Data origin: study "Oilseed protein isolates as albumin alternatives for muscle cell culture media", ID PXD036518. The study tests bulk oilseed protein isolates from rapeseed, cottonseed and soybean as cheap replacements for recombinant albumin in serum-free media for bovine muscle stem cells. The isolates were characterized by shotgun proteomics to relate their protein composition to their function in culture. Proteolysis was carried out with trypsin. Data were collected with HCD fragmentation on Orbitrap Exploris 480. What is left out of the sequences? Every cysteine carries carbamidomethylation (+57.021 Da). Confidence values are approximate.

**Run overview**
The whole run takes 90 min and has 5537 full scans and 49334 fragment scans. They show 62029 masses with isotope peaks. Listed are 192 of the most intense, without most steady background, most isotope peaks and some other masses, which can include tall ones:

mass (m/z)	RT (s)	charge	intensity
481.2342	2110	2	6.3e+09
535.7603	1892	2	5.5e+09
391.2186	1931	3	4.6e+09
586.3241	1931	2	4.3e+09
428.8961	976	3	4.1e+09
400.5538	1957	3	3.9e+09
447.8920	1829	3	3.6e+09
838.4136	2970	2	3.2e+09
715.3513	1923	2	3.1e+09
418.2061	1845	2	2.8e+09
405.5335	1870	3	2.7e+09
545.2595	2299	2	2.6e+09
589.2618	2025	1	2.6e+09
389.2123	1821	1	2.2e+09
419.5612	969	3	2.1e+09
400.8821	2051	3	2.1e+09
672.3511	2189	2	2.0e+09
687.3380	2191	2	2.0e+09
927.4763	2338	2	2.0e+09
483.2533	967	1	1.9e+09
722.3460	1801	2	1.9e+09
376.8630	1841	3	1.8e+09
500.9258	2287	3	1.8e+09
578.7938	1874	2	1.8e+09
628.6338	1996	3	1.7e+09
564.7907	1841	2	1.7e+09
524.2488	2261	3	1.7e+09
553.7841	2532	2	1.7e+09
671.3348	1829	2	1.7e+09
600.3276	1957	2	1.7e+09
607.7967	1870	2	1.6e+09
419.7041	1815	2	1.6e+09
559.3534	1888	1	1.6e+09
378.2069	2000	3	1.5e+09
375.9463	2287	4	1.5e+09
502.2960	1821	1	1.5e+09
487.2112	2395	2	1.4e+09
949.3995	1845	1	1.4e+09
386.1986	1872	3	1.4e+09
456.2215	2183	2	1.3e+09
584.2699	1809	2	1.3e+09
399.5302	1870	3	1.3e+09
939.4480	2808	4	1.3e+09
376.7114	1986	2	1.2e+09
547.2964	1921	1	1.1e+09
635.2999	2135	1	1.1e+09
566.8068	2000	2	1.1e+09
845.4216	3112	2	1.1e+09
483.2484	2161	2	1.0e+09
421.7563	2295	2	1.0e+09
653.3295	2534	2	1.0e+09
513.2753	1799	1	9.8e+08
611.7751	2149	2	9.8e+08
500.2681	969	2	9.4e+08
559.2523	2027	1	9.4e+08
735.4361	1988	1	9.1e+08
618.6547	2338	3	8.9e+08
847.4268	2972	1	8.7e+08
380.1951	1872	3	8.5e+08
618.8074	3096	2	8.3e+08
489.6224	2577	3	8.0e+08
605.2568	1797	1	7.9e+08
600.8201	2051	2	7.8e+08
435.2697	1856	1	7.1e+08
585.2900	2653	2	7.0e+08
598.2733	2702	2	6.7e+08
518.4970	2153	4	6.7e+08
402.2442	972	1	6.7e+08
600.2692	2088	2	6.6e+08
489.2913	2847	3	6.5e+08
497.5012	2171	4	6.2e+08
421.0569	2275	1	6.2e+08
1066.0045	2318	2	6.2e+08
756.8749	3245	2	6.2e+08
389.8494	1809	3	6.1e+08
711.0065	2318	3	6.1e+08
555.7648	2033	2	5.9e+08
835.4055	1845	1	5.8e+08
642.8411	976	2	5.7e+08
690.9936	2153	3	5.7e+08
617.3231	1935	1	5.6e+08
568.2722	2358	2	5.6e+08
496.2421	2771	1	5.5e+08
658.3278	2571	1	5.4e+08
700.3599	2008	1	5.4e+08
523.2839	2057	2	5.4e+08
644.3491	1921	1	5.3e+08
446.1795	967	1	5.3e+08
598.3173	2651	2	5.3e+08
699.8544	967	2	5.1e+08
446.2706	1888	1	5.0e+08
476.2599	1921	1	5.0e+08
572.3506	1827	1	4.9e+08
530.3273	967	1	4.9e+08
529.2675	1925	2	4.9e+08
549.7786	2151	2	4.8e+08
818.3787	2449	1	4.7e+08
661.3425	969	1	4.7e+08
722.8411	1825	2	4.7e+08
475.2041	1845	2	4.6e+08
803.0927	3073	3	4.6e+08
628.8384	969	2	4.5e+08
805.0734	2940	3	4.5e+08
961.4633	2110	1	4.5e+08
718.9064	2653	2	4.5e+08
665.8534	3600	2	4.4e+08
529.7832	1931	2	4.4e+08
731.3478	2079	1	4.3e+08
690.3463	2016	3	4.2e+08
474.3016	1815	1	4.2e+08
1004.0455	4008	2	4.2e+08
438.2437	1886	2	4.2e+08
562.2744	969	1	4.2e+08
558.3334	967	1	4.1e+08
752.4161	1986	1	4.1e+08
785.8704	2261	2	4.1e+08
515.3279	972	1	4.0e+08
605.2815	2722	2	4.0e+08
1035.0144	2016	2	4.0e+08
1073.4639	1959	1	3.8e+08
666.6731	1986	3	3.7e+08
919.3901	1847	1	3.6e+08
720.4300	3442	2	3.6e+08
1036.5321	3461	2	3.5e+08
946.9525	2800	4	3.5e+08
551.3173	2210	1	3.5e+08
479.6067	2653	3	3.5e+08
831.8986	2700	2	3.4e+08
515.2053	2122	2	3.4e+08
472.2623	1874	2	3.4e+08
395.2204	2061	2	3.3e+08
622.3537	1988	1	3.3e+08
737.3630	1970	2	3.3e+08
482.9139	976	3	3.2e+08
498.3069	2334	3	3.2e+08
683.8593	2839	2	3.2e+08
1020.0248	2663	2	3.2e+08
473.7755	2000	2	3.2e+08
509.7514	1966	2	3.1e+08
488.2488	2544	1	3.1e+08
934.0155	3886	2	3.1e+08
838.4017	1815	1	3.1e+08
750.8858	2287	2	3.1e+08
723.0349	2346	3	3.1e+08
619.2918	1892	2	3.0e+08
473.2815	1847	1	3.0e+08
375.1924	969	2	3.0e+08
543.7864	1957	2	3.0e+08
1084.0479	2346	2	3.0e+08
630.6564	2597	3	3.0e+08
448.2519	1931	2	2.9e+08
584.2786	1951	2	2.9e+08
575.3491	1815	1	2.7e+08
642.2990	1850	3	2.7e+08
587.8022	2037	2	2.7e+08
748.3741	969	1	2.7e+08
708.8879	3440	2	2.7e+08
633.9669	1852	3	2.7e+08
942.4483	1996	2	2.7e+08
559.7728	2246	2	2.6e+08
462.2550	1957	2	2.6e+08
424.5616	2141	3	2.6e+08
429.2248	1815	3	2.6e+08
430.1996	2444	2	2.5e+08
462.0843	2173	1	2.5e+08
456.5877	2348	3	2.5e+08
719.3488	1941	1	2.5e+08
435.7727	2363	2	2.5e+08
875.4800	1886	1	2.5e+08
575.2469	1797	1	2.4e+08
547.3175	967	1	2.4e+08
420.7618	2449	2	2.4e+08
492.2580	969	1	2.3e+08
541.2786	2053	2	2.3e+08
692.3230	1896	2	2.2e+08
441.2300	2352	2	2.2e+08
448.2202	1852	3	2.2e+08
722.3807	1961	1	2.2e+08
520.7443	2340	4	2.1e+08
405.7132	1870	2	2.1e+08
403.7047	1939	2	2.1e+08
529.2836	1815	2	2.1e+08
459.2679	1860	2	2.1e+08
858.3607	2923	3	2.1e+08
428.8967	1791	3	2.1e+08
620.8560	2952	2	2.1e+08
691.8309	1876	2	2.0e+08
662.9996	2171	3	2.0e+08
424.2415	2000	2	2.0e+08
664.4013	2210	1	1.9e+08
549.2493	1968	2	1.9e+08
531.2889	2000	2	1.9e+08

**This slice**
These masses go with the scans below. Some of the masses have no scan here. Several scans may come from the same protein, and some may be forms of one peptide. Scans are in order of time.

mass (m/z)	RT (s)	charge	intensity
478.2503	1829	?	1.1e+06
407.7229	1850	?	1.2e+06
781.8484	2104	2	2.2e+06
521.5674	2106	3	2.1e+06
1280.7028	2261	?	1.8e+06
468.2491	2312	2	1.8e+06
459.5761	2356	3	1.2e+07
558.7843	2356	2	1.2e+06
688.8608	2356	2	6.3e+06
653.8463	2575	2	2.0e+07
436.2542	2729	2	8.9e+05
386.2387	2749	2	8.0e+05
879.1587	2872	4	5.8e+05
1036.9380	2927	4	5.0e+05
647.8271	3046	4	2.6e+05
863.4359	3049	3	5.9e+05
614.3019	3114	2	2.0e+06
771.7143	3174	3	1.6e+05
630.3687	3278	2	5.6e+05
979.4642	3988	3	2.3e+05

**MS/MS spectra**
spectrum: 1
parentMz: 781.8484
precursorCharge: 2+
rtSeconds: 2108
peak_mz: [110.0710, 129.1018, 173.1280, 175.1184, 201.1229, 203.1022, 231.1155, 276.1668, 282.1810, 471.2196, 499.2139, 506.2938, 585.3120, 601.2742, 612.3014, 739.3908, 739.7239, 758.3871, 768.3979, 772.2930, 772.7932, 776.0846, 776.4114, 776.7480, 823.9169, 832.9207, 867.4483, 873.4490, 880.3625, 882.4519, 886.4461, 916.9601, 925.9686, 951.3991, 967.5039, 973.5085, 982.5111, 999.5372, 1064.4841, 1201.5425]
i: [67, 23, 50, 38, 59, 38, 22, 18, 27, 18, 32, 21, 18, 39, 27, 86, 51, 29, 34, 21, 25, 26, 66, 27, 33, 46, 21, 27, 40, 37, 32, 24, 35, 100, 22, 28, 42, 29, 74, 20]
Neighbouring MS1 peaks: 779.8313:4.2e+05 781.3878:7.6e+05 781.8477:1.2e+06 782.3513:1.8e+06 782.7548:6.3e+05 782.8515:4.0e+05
Peak annotations:
175.1184 y1 +R
276.1668 y2 +T
880.3625 y8
951.3991 y9 +A
1064.4841 y10 +L
1201.5425 y11 +H
601.2742 y11^2
231.1155 b2 +VM
499.2139 b4 +MH
612.3014 b5 +L
471.2196 a4
110.0710 imm H
Peptide candidates:
1. VMMHLASSDDAETR [confident]

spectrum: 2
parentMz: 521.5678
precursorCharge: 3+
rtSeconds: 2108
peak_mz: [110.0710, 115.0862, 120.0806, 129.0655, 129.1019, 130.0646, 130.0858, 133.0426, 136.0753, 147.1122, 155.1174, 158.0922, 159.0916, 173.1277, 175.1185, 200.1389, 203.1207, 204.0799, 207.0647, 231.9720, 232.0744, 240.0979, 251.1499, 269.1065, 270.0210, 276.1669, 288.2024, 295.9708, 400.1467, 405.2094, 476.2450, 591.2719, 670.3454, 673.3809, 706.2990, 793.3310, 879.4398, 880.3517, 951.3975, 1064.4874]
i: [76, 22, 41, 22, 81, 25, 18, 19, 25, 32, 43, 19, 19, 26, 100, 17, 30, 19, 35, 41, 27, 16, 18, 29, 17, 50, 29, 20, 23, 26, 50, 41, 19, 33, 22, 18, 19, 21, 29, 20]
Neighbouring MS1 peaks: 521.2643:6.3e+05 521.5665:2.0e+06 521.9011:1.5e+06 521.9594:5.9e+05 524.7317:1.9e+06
Same neutral mass as scan 1, in a different charge state and at about the same time. Recurring here: that scan's y1, y2, y9 and y10.
Peak annotations:
175.1185 y1 +R
276.1669 y2 +T
405.2094 y3 +E
476.2450 y4 +A
591.2719 y5 +D
706.2990 y6 +D
793.3310 y7 +S
951.3975 y9 +AS
1064.4874 y10 +L
158.0922 y1-NH3
203.1207 a2
251.1499 internal HL
269.1065 internal MH
400.1467 internal MMH
110.0710 imm H
Peptide candidates:
1. VMMHLASSDDAETR [confident]

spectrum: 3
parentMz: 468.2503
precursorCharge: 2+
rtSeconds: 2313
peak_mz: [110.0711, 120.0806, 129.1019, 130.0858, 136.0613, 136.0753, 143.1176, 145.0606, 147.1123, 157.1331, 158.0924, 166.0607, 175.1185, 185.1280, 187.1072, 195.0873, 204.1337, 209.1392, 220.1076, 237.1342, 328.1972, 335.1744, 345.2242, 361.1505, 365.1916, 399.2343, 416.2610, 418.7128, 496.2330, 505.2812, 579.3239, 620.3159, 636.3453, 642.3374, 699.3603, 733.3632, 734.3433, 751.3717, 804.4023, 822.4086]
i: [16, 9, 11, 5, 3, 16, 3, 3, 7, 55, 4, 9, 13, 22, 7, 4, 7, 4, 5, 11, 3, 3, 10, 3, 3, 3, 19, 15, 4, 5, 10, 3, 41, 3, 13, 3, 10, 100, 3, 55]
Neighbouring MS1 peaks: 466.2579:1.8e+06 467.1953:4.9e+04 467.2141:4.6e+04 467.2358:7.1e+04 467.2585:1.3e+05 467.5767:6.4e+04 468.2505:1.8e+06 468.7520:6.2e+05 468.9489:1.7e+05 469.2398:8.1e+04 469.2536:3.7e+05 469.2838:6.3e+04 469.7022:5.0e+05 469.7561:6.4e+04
Peak annotations:
175.1185 y1 +R
345.2242 y3 +GL
416.2610 y4 +A
579.3239 y5 +Y
636.3453 y6 +G
751.3717 y7 +D
822.4086 y8 +A
185.1280 b2 +LA
158.0924 y1-NH3
328.1972 y3-NH3
399.2343 y4-NH3
733.3632 y7-H2O
734.3433 y7-NH3
804.4023 y8-H2O
157.1331 a2
136.0753 imm Y
Peptide candidates:
1. LADGYAGLR [confident]

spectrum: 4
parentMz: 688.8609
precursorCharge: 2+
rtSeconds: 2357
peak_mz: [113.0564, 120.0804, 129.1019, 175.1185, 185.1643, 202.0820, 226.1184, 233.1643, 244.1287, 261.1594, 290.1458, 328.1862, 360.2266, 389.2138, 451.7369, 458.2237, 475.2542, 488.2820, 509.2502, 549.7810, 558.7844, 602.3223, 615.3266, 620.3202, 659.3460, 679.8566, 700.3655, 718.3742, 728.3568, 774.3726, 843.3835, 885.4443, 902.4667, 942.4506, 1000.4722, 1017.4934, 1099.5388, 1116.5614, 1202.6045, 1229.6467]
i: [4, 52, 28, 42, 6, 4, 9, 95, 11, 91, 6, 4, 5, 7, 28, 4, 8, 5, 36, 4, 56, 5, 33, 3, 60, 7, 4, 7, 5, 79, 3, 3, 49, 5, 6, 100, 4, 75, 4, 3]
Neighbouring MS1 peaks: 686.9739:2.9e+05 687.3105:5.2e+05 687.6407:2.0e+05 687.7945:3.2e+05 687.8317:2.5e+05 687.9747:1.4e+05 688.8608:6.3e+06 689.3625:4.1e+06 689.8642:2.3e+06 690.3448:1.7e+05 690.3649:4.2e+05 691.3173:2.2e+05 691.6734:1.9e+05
Peak annotations:
175.1185 y1 +R
290.1458 y2 +D
389.2138 y3 +V
488.2820 y4 +V
602.3223 y5 +N
659.3460 y6 +G
774.3726 y7 +D
902.4667 y8 +K
451.7369 y8^2
1017.4934 y9 +D
509.2502 y9^2
1116.5614 y10 +V
558.7844 y10^2
1229.6467 y11 +L
615.3266 y11^2
261.1594 b2 +FL
360.2266 b3 +V
475.2542 b4 +D
718.3742 b6 +KD
1202.6045 b11
885.4443 y8-NH3
1000.4722 y9-NH3
1099.5388 y10-NH3
549.7810 y10-H2O^2
700.3655 b6-H2O
233.1643 a2
679.8566 p-H2O^2
244.1287 internal DK
328.1862 internal LVD
458.2237 internal VDKD
120.0804 imm F
Peptide candidates:
1. FLVDKDGNVVDR [confident]

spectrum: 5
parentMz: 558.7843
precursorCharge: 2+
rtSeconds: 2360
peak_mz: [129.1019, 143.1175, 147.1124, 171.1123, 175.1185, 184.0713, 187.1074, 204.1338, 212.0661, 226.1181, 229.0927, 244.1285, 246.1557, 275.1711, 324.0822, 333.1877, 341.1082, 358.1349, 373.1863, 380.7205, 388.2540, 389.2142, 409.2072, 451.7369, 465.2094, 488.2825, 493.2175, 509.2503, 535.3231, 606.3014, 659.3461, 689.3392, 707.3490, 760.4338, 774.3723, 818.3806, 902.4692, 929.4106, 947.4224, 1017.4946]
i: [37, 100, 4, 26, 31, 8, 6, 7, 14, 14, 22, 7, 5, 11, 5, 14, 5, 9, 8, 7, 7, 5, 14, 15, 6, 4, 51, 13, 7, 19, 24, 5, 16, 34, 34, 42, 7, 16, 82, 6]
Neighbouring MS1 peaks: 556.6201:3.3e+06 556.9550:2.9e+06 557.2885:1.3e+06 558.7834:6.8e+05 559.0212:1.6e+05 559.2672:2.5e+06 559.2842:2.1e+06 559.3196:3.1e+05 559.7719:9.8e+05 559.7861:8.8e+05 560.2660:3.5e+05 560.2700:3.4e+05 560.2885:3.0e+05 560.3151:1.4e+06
Relative to scan 4, this peptide measures about 260.15 Da lighter. The two peak together, so the shorter may have broken off the longer in the ion source. Recurring here: scan 4's y3, y4, y6, y7, y8, y8^2, y9 and y9^2.
Peak annotations:
175.1185 y1 +R
389.2142 y3 +VD
488.2825 y4 +V
659.3461 y6 +GN
774.3723 y7 +D
902.4692 y8 +K
451.7369 y8^2
1017.4946 y9 +D
509.2503 y9^2
187.1074 a2
Peptide candidates:
1. VDKDGNVVDR [confident]

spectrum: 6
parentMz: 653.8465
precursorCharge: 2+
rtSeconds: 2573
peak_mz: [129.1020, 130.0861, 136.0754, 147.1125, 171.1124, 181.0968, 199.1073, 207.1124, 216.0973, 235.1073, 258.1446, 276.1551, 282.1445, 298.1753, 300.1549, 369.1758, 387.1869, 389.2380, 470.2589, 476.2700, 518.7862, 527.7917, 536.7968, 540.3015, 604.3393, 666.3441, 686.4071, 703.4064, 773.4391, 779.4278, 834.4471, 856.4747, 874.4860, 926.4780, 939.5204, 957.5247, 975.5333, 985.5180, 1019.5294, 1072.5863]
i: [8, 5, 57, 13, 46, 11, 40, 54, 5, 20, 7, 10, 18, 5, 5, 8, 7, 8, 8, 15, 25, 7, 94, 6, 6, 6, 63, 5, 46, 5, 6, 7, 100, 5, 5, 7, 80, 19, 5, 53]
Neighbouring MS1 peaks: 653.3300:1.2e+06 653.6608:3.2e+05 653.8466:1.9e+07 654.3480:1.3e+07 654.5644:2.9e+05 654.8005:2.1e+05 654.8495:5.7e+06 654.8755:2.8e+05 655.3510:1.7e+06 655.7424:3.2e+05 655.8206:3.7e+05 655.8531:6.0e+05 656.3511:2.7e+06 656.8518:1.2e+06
Peak annotations:
147.1125 y1 +K
276.1551 y2 +E
389.2380 y3 +I
476.2700 y4 +S
686.4071 y6 +PL
773.4391 y7 +S
874.4860 y8 +T
975.5333 y9 +T
1072.5863 y10 +P
536.7968 y10^2
235.1073 b2 +YA
129.1020 y1-H2O
130.0861 y1-NH3
258.1446 y2-H2O
856.4747 y8-H2O
957.5247 y9-H2O
527.7917 y10-H2O^2
207.1124 a2
171.1124 internal PT-CO
181.0968 internal PT-H2O
199.1073 internal PT
282.1445 internal PTT-H2O
298.1753 internal SPL
300.1549 internal PTT
387.1869 internal PTTS
540.3015 internal PLSIE
136.0754 imm Y
Peptide candidates:
1. YAPTTSPLSIEK [probable]
2. YAPTTSPISIEK [unlikely]
Leucine and isoleucine cannot be told apart here.
Probably mixed in: TNANAMVSTLAGR/2 at m/z 653.33, with b2 216.0973, y6 604.3393, y7 703.4064, y8 834.4471, y10 1019.5294

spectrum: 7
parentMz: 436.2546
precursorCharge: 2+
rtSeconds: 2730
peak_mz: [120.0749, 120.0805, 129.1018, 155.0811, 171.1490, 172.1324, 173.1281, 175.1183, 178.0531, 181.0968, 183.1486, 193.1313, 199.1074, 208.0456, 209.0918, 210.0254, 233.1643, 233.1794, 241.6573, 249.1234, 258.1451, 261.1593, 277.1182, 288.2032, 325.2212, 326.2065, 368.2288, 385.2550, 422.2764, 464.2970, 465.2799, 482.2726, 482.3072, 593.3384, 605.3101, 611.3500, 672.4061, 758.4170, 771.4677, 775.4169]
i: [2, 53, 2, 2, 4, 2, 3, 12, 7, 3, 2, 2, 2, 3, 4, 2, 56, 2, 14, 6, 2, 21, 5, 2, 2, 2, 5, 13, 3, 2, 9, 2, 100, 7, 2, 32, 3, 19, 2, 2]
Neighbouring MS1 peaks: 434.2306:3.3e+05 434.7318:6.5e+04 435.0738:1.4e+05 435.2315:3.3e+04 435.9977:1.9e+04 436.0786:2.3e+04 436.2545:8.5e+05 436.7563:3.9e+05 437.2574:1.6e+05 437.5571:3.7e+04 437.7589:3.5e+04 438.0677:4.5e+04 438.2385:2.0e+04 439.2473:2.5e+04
Peak annotations:
175.1183 y1 +R
288.2032 y2 +L
385.2550 y3 +P
482.3072 y4 +P
241.6573 y4^2
611.3500 y5 +E
758.4170 y6 +F
261.1593 b2 +LF
368.2288 y3-NH3
464.2970 y4-H2O
465.2799 y4-NH3
593.3384 y5-H2O
233.1643 a2
249.1234 internal FE-CO
277.1182 internal FE
120.0805 imm F
Peptide candidates:
1. LFEPPLR [confident]

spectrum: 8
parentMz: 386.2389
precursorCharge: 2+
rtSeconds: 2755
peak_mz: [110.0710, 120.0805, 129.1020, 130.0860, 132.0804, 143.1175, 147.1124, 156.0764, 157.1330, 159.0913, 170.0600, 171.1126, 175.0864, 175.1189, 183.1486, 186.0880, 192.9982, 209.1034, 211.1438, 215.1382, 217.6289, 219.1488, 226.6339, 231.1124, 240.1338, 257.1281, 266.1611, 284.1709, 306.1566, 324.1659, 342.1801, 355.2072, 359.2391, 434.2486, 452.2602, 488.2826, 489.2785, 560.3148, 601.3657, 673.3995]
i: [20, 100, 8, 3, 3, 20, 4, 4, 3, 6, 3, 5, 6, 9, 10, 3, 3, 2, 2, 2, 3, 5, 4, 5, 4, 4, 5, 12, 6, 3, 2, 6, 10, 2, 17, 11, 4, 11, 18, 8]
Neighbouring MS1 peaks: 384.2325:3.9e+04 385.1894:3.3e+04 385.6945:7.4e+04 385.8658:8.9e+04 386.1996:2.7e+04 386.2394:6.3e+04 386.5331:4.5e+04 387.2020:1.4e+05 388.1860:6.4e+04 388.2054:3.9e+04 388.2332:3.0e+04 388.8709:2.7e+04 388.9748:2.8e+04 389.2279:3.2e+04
Peak annotations:
175.1189 y1 +R
359.2391 y3 +LA
488.2826 y4 +E
601.3657 y5 +L
171.1126 b2 +GL
143.1175 a2
Peptide candidates:
1. GLLELAR [likely]
2. VAIEALR [unlikely]
The evidence is split between these peptides.

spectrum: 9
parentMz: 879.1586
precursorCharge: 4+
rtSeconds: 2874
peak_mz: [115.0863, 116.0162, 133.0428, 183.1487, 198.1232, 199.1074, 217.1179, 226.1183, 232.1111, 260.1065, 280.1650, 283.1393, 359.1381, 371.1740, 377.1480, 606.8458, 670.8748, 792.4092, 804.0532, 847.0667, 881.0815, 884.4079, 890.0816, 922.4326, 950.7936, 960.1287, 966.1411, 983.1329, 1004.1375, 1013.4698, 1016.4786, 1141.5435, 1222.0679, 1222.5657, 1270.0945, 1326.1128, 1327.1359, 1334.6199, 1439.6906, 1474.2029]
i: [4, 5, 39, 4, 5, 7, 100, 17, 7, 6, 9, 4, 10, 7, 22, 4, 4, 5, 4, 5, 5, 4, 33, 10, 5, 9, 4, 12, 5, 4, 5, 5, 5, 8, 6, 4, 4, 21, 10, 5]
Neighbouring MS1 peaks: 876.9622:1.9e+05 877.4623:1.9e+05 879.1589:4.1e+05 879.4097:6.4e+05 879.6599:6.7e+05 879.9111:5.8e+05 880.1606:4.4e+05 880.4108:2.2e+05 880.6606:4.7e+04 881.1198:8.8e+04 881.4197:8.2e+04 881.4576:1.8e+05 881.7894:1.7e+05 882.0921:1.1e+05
Peak annotations: none
Peptide candidates: unassigned

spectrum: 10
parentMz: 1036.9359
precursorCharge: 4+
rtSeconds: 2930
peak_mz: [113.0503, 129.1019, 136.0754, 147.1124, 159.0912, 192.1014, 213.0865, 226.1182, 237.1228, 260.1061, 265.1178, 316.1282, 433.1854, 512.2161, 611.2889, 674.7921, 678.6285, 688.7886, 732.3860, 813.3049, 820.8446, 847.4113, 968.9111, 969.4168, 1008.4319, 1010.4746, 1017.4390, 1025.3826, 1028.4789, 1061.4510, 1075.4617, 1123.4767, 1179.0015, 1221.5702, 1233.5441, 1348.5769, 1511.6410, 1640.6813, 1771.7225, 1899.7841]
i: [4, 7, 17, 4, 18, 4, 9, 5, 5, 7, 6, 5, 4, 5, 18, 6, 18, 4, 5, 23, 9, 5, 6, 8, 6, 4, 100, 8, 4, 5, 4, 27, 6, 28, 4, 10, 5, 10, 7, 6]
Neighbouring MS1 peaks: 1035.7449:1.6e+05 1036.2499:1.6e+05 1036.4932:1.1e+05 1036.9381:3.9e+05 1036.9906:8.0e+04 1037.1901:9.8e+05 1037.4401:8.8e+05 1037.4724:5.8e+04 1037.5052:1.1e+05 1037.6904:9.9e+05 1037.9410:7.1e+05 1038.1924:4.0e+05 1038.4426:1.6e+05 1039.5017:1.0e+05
Peak annotations:
147.1124 y1 +K
732.3860 y6
847.4113 y7 +D
1010.4746 y8 +Y
1221.5702 y10 +PN
611.2889 y10^2
968.9111 y17^2
1017.4390 y18^2 +P
678.6285 y18^3
1123.4767 y20^2 +PD
265.1178 b2 +YT
1233.5441 b10
1348.5769 b11 +D
674.7921 b11^2
1511.6410 b12 +Y
1640.6813 b13 +E
820.8446 b13^2
1771.7225 b14 +M
1899.7841 b15 +Q
129.1019 y1-H2O
1008.4319 y18-H2O^2
1179.0015 y21-NH3^2
433.1854 b3-H2O
237.1228 a2
213.0865 internal PD
226.1182 internal QP
260.1061 internal MQ
316.1282 internal WE
512.2161 internal PPAMD
136.0754 imm Y
159.0912 imm W
969.4168 y17^2 13C
Peptide candidates:
1. YTWEGPDRVEDYEMQPDPPAMDEGDPNYDEEQAKK [probable]

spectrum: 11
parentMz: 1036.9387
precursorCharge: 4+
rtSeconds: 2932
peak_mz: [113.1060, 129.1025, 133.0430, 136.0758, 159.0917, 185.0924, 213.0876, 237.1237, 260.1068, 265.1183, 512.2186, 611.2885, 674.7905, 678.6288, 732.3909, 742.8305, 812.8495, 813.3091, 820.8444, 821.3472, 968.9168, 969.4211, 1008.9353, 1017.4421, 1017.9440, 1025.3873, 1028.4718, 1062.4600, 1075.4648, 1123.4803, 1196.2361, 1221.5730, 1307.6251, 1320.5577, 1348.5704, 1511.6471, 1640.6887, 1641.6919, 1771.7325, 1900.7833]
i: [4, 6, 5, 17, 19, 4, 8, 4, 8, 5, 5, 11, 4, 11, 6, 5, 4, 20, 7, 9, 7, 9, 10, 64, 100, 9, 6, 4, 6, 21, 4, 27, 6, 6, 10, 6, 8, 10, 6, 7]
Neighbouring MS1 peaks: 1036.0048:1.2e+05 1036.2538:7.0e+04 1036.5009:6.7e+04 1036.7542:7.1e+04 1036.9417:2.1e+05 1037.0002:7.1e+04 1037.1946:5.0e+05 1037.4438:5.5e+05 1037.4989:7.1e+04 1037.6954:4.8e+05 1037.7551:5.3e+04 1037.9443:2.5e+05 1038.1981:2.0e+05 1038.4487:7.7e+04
The same precursor as scan 10 and at about the same time. Recurring here: scan 10's b14, y6, y10, y10^2, y17^2, y18^2, y18^3 and y20^2.
Peak annotations:
732.3909 y6
1221.5730 y10
611.2885 y10^2
968.9168 y17^2
1017.4421 y18^2 +P
678.6288 y18^3
1123.4803 y20^2 +PD
265.1183 b2 +YT
1348.5704 b11
674.7905 b11^2
1511.6471 b12 +Y
1640.6887 b13 +E
820.8444 b13^2
1771.7325 b14 +M
129.1025 y1-H2O
1008.9353 y18-NH3^2
237.1237 a2
185.0924 internal PD-CO
213.0876 internal PD
260.1068 internal MQ
512.2186 internal PPAMD
136.0758 imm Y
159.0917 imm W
821.3472 b13^2 13C
969.4211 y17^2 13C
1017.9440 y18^2 13C
1641.6919 b13 13C
Peptide candidates:
1. YTWEGPDRVEDYEMQPDPPAMDEGDPNYDEEQAKK [probable]

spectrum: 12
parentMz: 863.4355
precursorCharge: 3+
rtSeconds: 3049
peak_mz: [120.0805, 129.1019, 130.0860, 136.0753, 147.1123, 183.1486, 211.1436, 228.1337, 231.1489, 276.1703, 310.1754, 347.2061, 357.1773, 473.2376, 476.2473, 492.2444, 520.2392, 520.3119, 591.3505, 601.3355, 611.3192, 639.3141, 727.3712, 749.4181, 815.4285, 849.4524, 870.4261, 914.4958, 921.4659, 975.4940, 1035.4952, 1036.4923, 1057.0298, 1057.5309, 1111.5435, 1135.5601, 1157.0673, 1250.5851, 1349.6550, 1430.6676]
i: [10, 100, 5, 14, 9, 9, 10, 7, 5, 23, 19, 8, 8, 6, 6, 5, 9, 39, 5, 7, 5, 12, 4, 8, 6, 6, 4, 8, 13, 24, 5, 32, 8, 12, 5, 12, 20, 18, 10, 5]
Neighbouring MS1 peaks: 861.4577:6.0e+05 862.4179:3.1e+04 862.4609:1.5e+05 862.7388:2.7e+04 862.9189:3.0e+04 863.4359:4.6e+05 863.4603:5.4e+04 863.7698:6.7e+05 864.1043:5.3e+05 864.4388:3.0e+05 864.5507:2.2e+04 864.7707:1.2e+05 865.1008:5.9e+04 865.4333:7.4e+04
Peak annotations:
147.1123 y1 +K
310.1754 y2 +Y
520.3119 y4 +PI
591.3505 y5 +A
749.4181 y7 +SA
921.4659 y9 +GD
1036.4923 y10 +N[+0.9840]
1135.5601 y11 +V
1250.5851 y12 +D
1349.6550 y13 +V
870.4261 y16^2 +FDK
975.4940 y18^2 +PI
1057.0298 y19^2 +Y
1157.0673 y21^2 +AE
276.1703 b2 +FK
347.2061 b3 +A
476.2473 b4 +E
639.3141 b5 +Y
849.4524 b7 +PI
1111.5435 b9 +FD
727.3712 b12^2 +KVD
129.1019 y1-H2O
130.0860 y1-NH3
611.3192 b10-H2O^2
183.1486 internal PI-CO
211.1436 internal PI
473.2376 internal PIFD
492.2444 internal KAEY
601.3355 internal PIFDK
120.0805 imm F
136.0753 imm Y
1057.5309 y19^2 13C
Peptide candidates:
1. FKAEYPIFDKVDVN[+0.9840]GDSAAPIYK [confident]

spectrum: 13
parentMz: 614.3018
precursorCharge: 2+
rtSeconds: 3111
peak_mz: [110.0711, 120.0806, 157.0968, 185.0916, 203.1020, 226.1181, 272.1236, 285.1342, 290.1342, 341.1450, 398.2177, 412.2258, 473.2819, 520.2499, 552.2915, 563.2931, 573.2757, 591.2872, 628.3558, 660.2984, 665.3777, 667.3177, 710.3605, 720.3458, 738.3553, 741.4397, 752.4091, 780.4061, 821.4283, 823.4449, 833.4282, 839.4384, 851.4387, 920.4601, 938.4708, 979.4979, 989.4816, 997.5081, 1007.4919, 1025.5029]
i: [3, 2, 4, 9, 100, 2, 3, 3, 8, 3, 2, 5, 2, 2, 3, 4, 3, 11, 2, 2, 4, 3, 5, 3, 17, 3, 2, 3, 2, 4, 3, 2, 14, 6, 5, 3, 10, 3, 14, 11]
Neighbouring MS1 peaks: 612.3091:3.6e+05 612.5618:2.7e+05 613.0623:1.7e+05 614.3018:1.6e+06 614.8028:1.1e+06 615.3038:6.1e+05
Peak annotations: none
Peptide candidates: no confident match

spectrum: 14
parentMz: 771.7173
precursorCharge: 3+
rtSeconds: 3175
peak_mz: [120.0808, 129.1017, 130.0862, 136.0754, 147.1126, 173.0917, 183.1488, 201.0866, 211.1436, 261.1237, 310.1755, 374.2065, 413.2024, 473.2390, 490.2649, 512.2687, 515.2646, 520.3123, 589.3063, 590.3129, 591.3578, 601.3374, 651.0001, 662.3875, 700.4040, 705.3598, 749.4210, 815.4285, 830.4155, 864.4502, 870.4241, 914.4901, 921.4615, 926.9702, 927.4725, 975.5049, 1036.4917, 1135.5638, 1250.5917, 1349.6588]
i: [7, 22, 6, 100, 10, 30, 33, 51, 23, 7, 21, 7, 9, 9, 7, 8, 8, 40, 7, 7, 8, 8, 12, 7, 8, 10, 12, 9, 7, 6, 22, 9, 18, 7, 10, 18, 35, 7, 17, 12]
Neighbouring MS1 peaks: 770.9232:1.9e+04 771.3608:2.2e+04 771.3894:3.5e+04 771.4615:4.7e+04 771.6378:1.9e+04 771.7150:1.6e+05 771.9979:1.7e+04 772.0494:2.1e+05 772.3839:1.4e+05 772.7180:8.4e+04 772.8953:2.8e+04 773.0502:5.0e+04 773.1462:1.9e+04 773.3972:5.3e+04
Compared with scan 12, the neutral mass is about 275.15 Da lighter. Shared peaks include that scan's y7, y9, y10, y11, y12, y13, y16^2 and y18^2. Shifted by that mass: that scan's b4 to 201.0866 (b2 here).
Peak annotations:
147.1126 y1 +K
310.1755 y2 +Y
520.3123 y4 +PI
591.3578 y5 +A
662.3875 y6 +A
749.4210 y7 +S
864.4502 y8 +D
921.4615 y9 +G
1036.4917 y10 +N[+0.9840]
1135.5638 y11 +V
1250.5917 y12 +D
1349.6588 y13 +V
870.4241 y16^2 +FDK
926.9702 y17^2 +I
975.5049 y18^2 +P
201.0866 b2 +AE
129.1017 y1-H2O
130.0862 y1-NH3
173.0917 a2
183.1488 internal PI-CO
211.1436 internal PI
261.1237 internal YP
374.2065 internal YPI
473.2390 internal PIFD
490.2649 internal FDKV
601.3374 internal PIFDK
700.4040 internal PIFDKV
120.0808 imm F
136.0754 imm Y
927.4725 y17^2 13C
Peptide candidates:
1. AEYPIFDKVDVN[+0.9840]GDSAAPIYK [confident]

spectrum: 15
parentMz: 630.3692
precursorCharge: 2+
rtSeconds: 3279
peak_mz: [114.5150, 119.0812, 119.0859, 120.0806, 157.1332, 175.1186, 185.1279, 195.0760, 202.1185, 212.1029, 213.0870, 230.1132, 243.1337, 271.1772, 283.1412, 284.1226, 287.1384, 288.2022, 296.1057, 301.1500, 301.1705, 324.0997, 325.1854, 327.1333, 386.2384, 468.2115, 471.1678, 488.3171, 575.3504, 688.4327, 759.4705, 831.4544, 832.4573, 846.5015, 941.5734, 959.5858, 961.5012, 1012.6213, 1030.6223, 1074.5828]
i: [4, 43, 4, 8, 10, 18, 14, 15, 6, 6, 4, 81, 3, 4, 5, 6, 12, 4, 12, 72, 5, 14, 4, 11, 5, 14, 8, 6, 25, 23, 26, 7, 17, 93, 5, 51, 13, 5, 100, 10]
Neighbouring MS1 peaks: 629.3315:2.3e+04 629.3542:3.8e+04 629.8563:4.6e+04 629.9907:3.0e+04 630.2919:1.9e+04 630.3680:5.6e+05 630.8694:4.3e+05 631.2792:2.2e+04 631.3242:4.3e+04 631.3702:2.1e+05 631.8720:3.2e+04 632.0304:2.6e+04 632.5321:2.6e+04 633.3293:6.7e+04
Peak annotations:
175.1186 y1 +R
288.2022 y2 +I
488.3171 y4 +SL
575.3504 y5 +S
688.4327 y6 +I
759.4705 y7 +A
846.5015 y8 +S
959.5858 y9 +L
1030.6223 y10 +A
230.1132 b2 +TQ
301.1500 b3 +A
271.1772 y2-NH3
941.5734 y9-H2O
1012.6213 y10-H2O
212.1029 b2-H2O
213.0870 b2-NH3
283.1412 b3-H2O
284.1226 b3-NH3
202.1185 a2
157.1332 internal AL-CO
185.1279 internal AL
Peptide candidates:
1. TQALSAISSLIR [confident]

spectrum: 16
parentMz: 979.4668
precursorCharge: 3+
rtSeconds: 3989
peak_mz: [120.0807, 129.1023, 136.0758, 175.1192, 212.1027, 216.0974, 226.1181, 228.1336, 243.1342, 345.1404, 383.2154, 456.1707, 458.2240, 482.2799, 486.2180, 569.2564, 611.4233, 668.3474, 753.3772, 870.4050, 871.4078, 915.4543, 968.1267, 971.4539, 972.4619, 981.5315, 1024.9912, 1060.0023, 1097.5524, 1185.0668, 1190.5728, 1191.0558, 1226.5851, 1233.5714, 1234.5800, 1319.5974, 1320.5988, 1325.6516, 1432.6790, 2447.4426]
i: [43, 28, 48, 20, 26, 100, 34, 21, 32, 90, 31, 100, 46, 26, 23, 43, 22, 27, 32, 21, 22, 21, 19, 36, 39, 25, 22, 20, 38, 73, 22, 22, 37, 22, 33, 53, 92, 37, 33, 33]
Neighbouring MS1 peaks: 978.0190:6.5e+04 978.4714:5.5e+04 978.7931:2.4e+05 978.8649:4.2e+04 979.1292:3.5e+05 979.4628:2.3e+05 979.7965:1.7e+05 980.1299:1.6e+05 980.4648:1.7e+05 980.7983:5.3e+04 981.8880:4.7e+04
Peak annotations:
175.1192 y1 +R
383.2154 y3 +HA
482.2799 y4 +V
668.3474 y6 +AD
870.4050 y8 +SD
971.4539 y9 +T
1319.5974 y12 +SNF
1432.6790 y13 +L
216.0974 b2 +SQ
345.1404 b3 +E
458.2240 b4 +L
120.0807 imm F
871.4078 y8 13C
972.4619 y9 13C
1320.5988 y12 13C
Peptide candidates:
1. SQELVMEAN[+0.9840]GLESLLSNFTSDADVHAR via the M+2 peak [likely]
2. SQELVMEANGLESLLSNFTSDADVHAR via the M+3 peak [unlikely]
A deamidated peptide is hard to tell from a heavier isotope of the unmodified one.

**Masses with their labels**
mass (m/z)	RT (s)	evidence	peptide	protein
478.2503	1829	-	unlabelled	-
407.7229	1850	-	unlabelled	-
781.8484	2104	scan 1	VMMHLASSDDAETR	TOG domain-containing protein (A0ABQ7ZM63)
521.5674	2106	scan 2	VMMHLASSDDAETR	TOG domain-containing protein (A0ABQ7ZM63)
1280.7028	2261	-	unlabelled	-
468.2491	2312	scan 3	LADGYAGLR	TOG domain-containing protein (A0ABQ7ZM63) (or a close relative)
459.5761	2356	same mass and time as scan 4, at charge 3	FLVDKDGNVVDR	Glutathione peroxidase (A0A078HL84)
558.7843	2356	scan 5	VDKDGNVVDR	Glutathione peroxidase (A0A078HL84)
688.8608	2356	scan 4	FLVDKDGNVVDR	Glutathione peroxidase (A0A078HL84)
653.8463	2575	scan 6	YAPTTSPLSIEK	Glutathione peroxidase (A0A078HL84)
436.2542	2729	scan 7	LFEPPLR	TOG domain-containing protein (A0ABQ7ZM63)
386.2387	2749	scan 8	GLLELAR (uncertain)	TOG domain-containing protein (A0ABQ7ZM63), if the peptide is right
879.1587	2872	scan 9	unlabelled	-
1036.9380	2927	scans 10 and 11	YTWEGPDRVEDYEMQPDPPAMDEGDPNYDEEQAKK	a variant or close relative of UMP kinase (A0A816LWA7)
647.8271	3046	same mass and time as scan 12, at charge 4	FKAEYPIFDKVDVN[+0.9840]GDSAAPIYK	Glutathione peroxidase (A0A078HL84)
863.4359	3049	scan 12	FKAEYPIFDKVDVN[+0.9840]GDSAAPIYK	Glutathione peroxidase (A0A078HL84)
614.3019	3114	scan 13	unlabelled	-
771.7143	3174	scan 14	AEYPIFDKVDVN[+0.9840]GDSAAPIYK	Glutathione peroxidase (A0A078HL84)
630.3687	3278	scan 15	TQALSAISSLIR	TOG domain-containing protein (A0ABQ7ZM63)
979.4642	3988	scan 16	SQELVMEAN[+0.9840]GLESLLSNFTSDADVHAR via the M+2 peak (uncertain)	TOG domain-containing protein (A0ABQ7ZM63)

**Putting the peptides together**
- Scans 1, 2, 3, 7, 15 and 16: 5 peptides of TOG domain-containing protein (HID58_068655, A0ABQ7ZM63). These scans cover residues 151-189, 200-208, 248-261 and 356-362 of its 385 residues. 1 of the peptides could also come from a close relative. Scan 8 may belong here too.
- Scans 4, 5, 6, 12 and 14: 5 peptides of Glutathione peroxidase (BnaCnng08430D, A0A078HL84). These scans cover residues 153-175 and 196-219 of its 229 residues.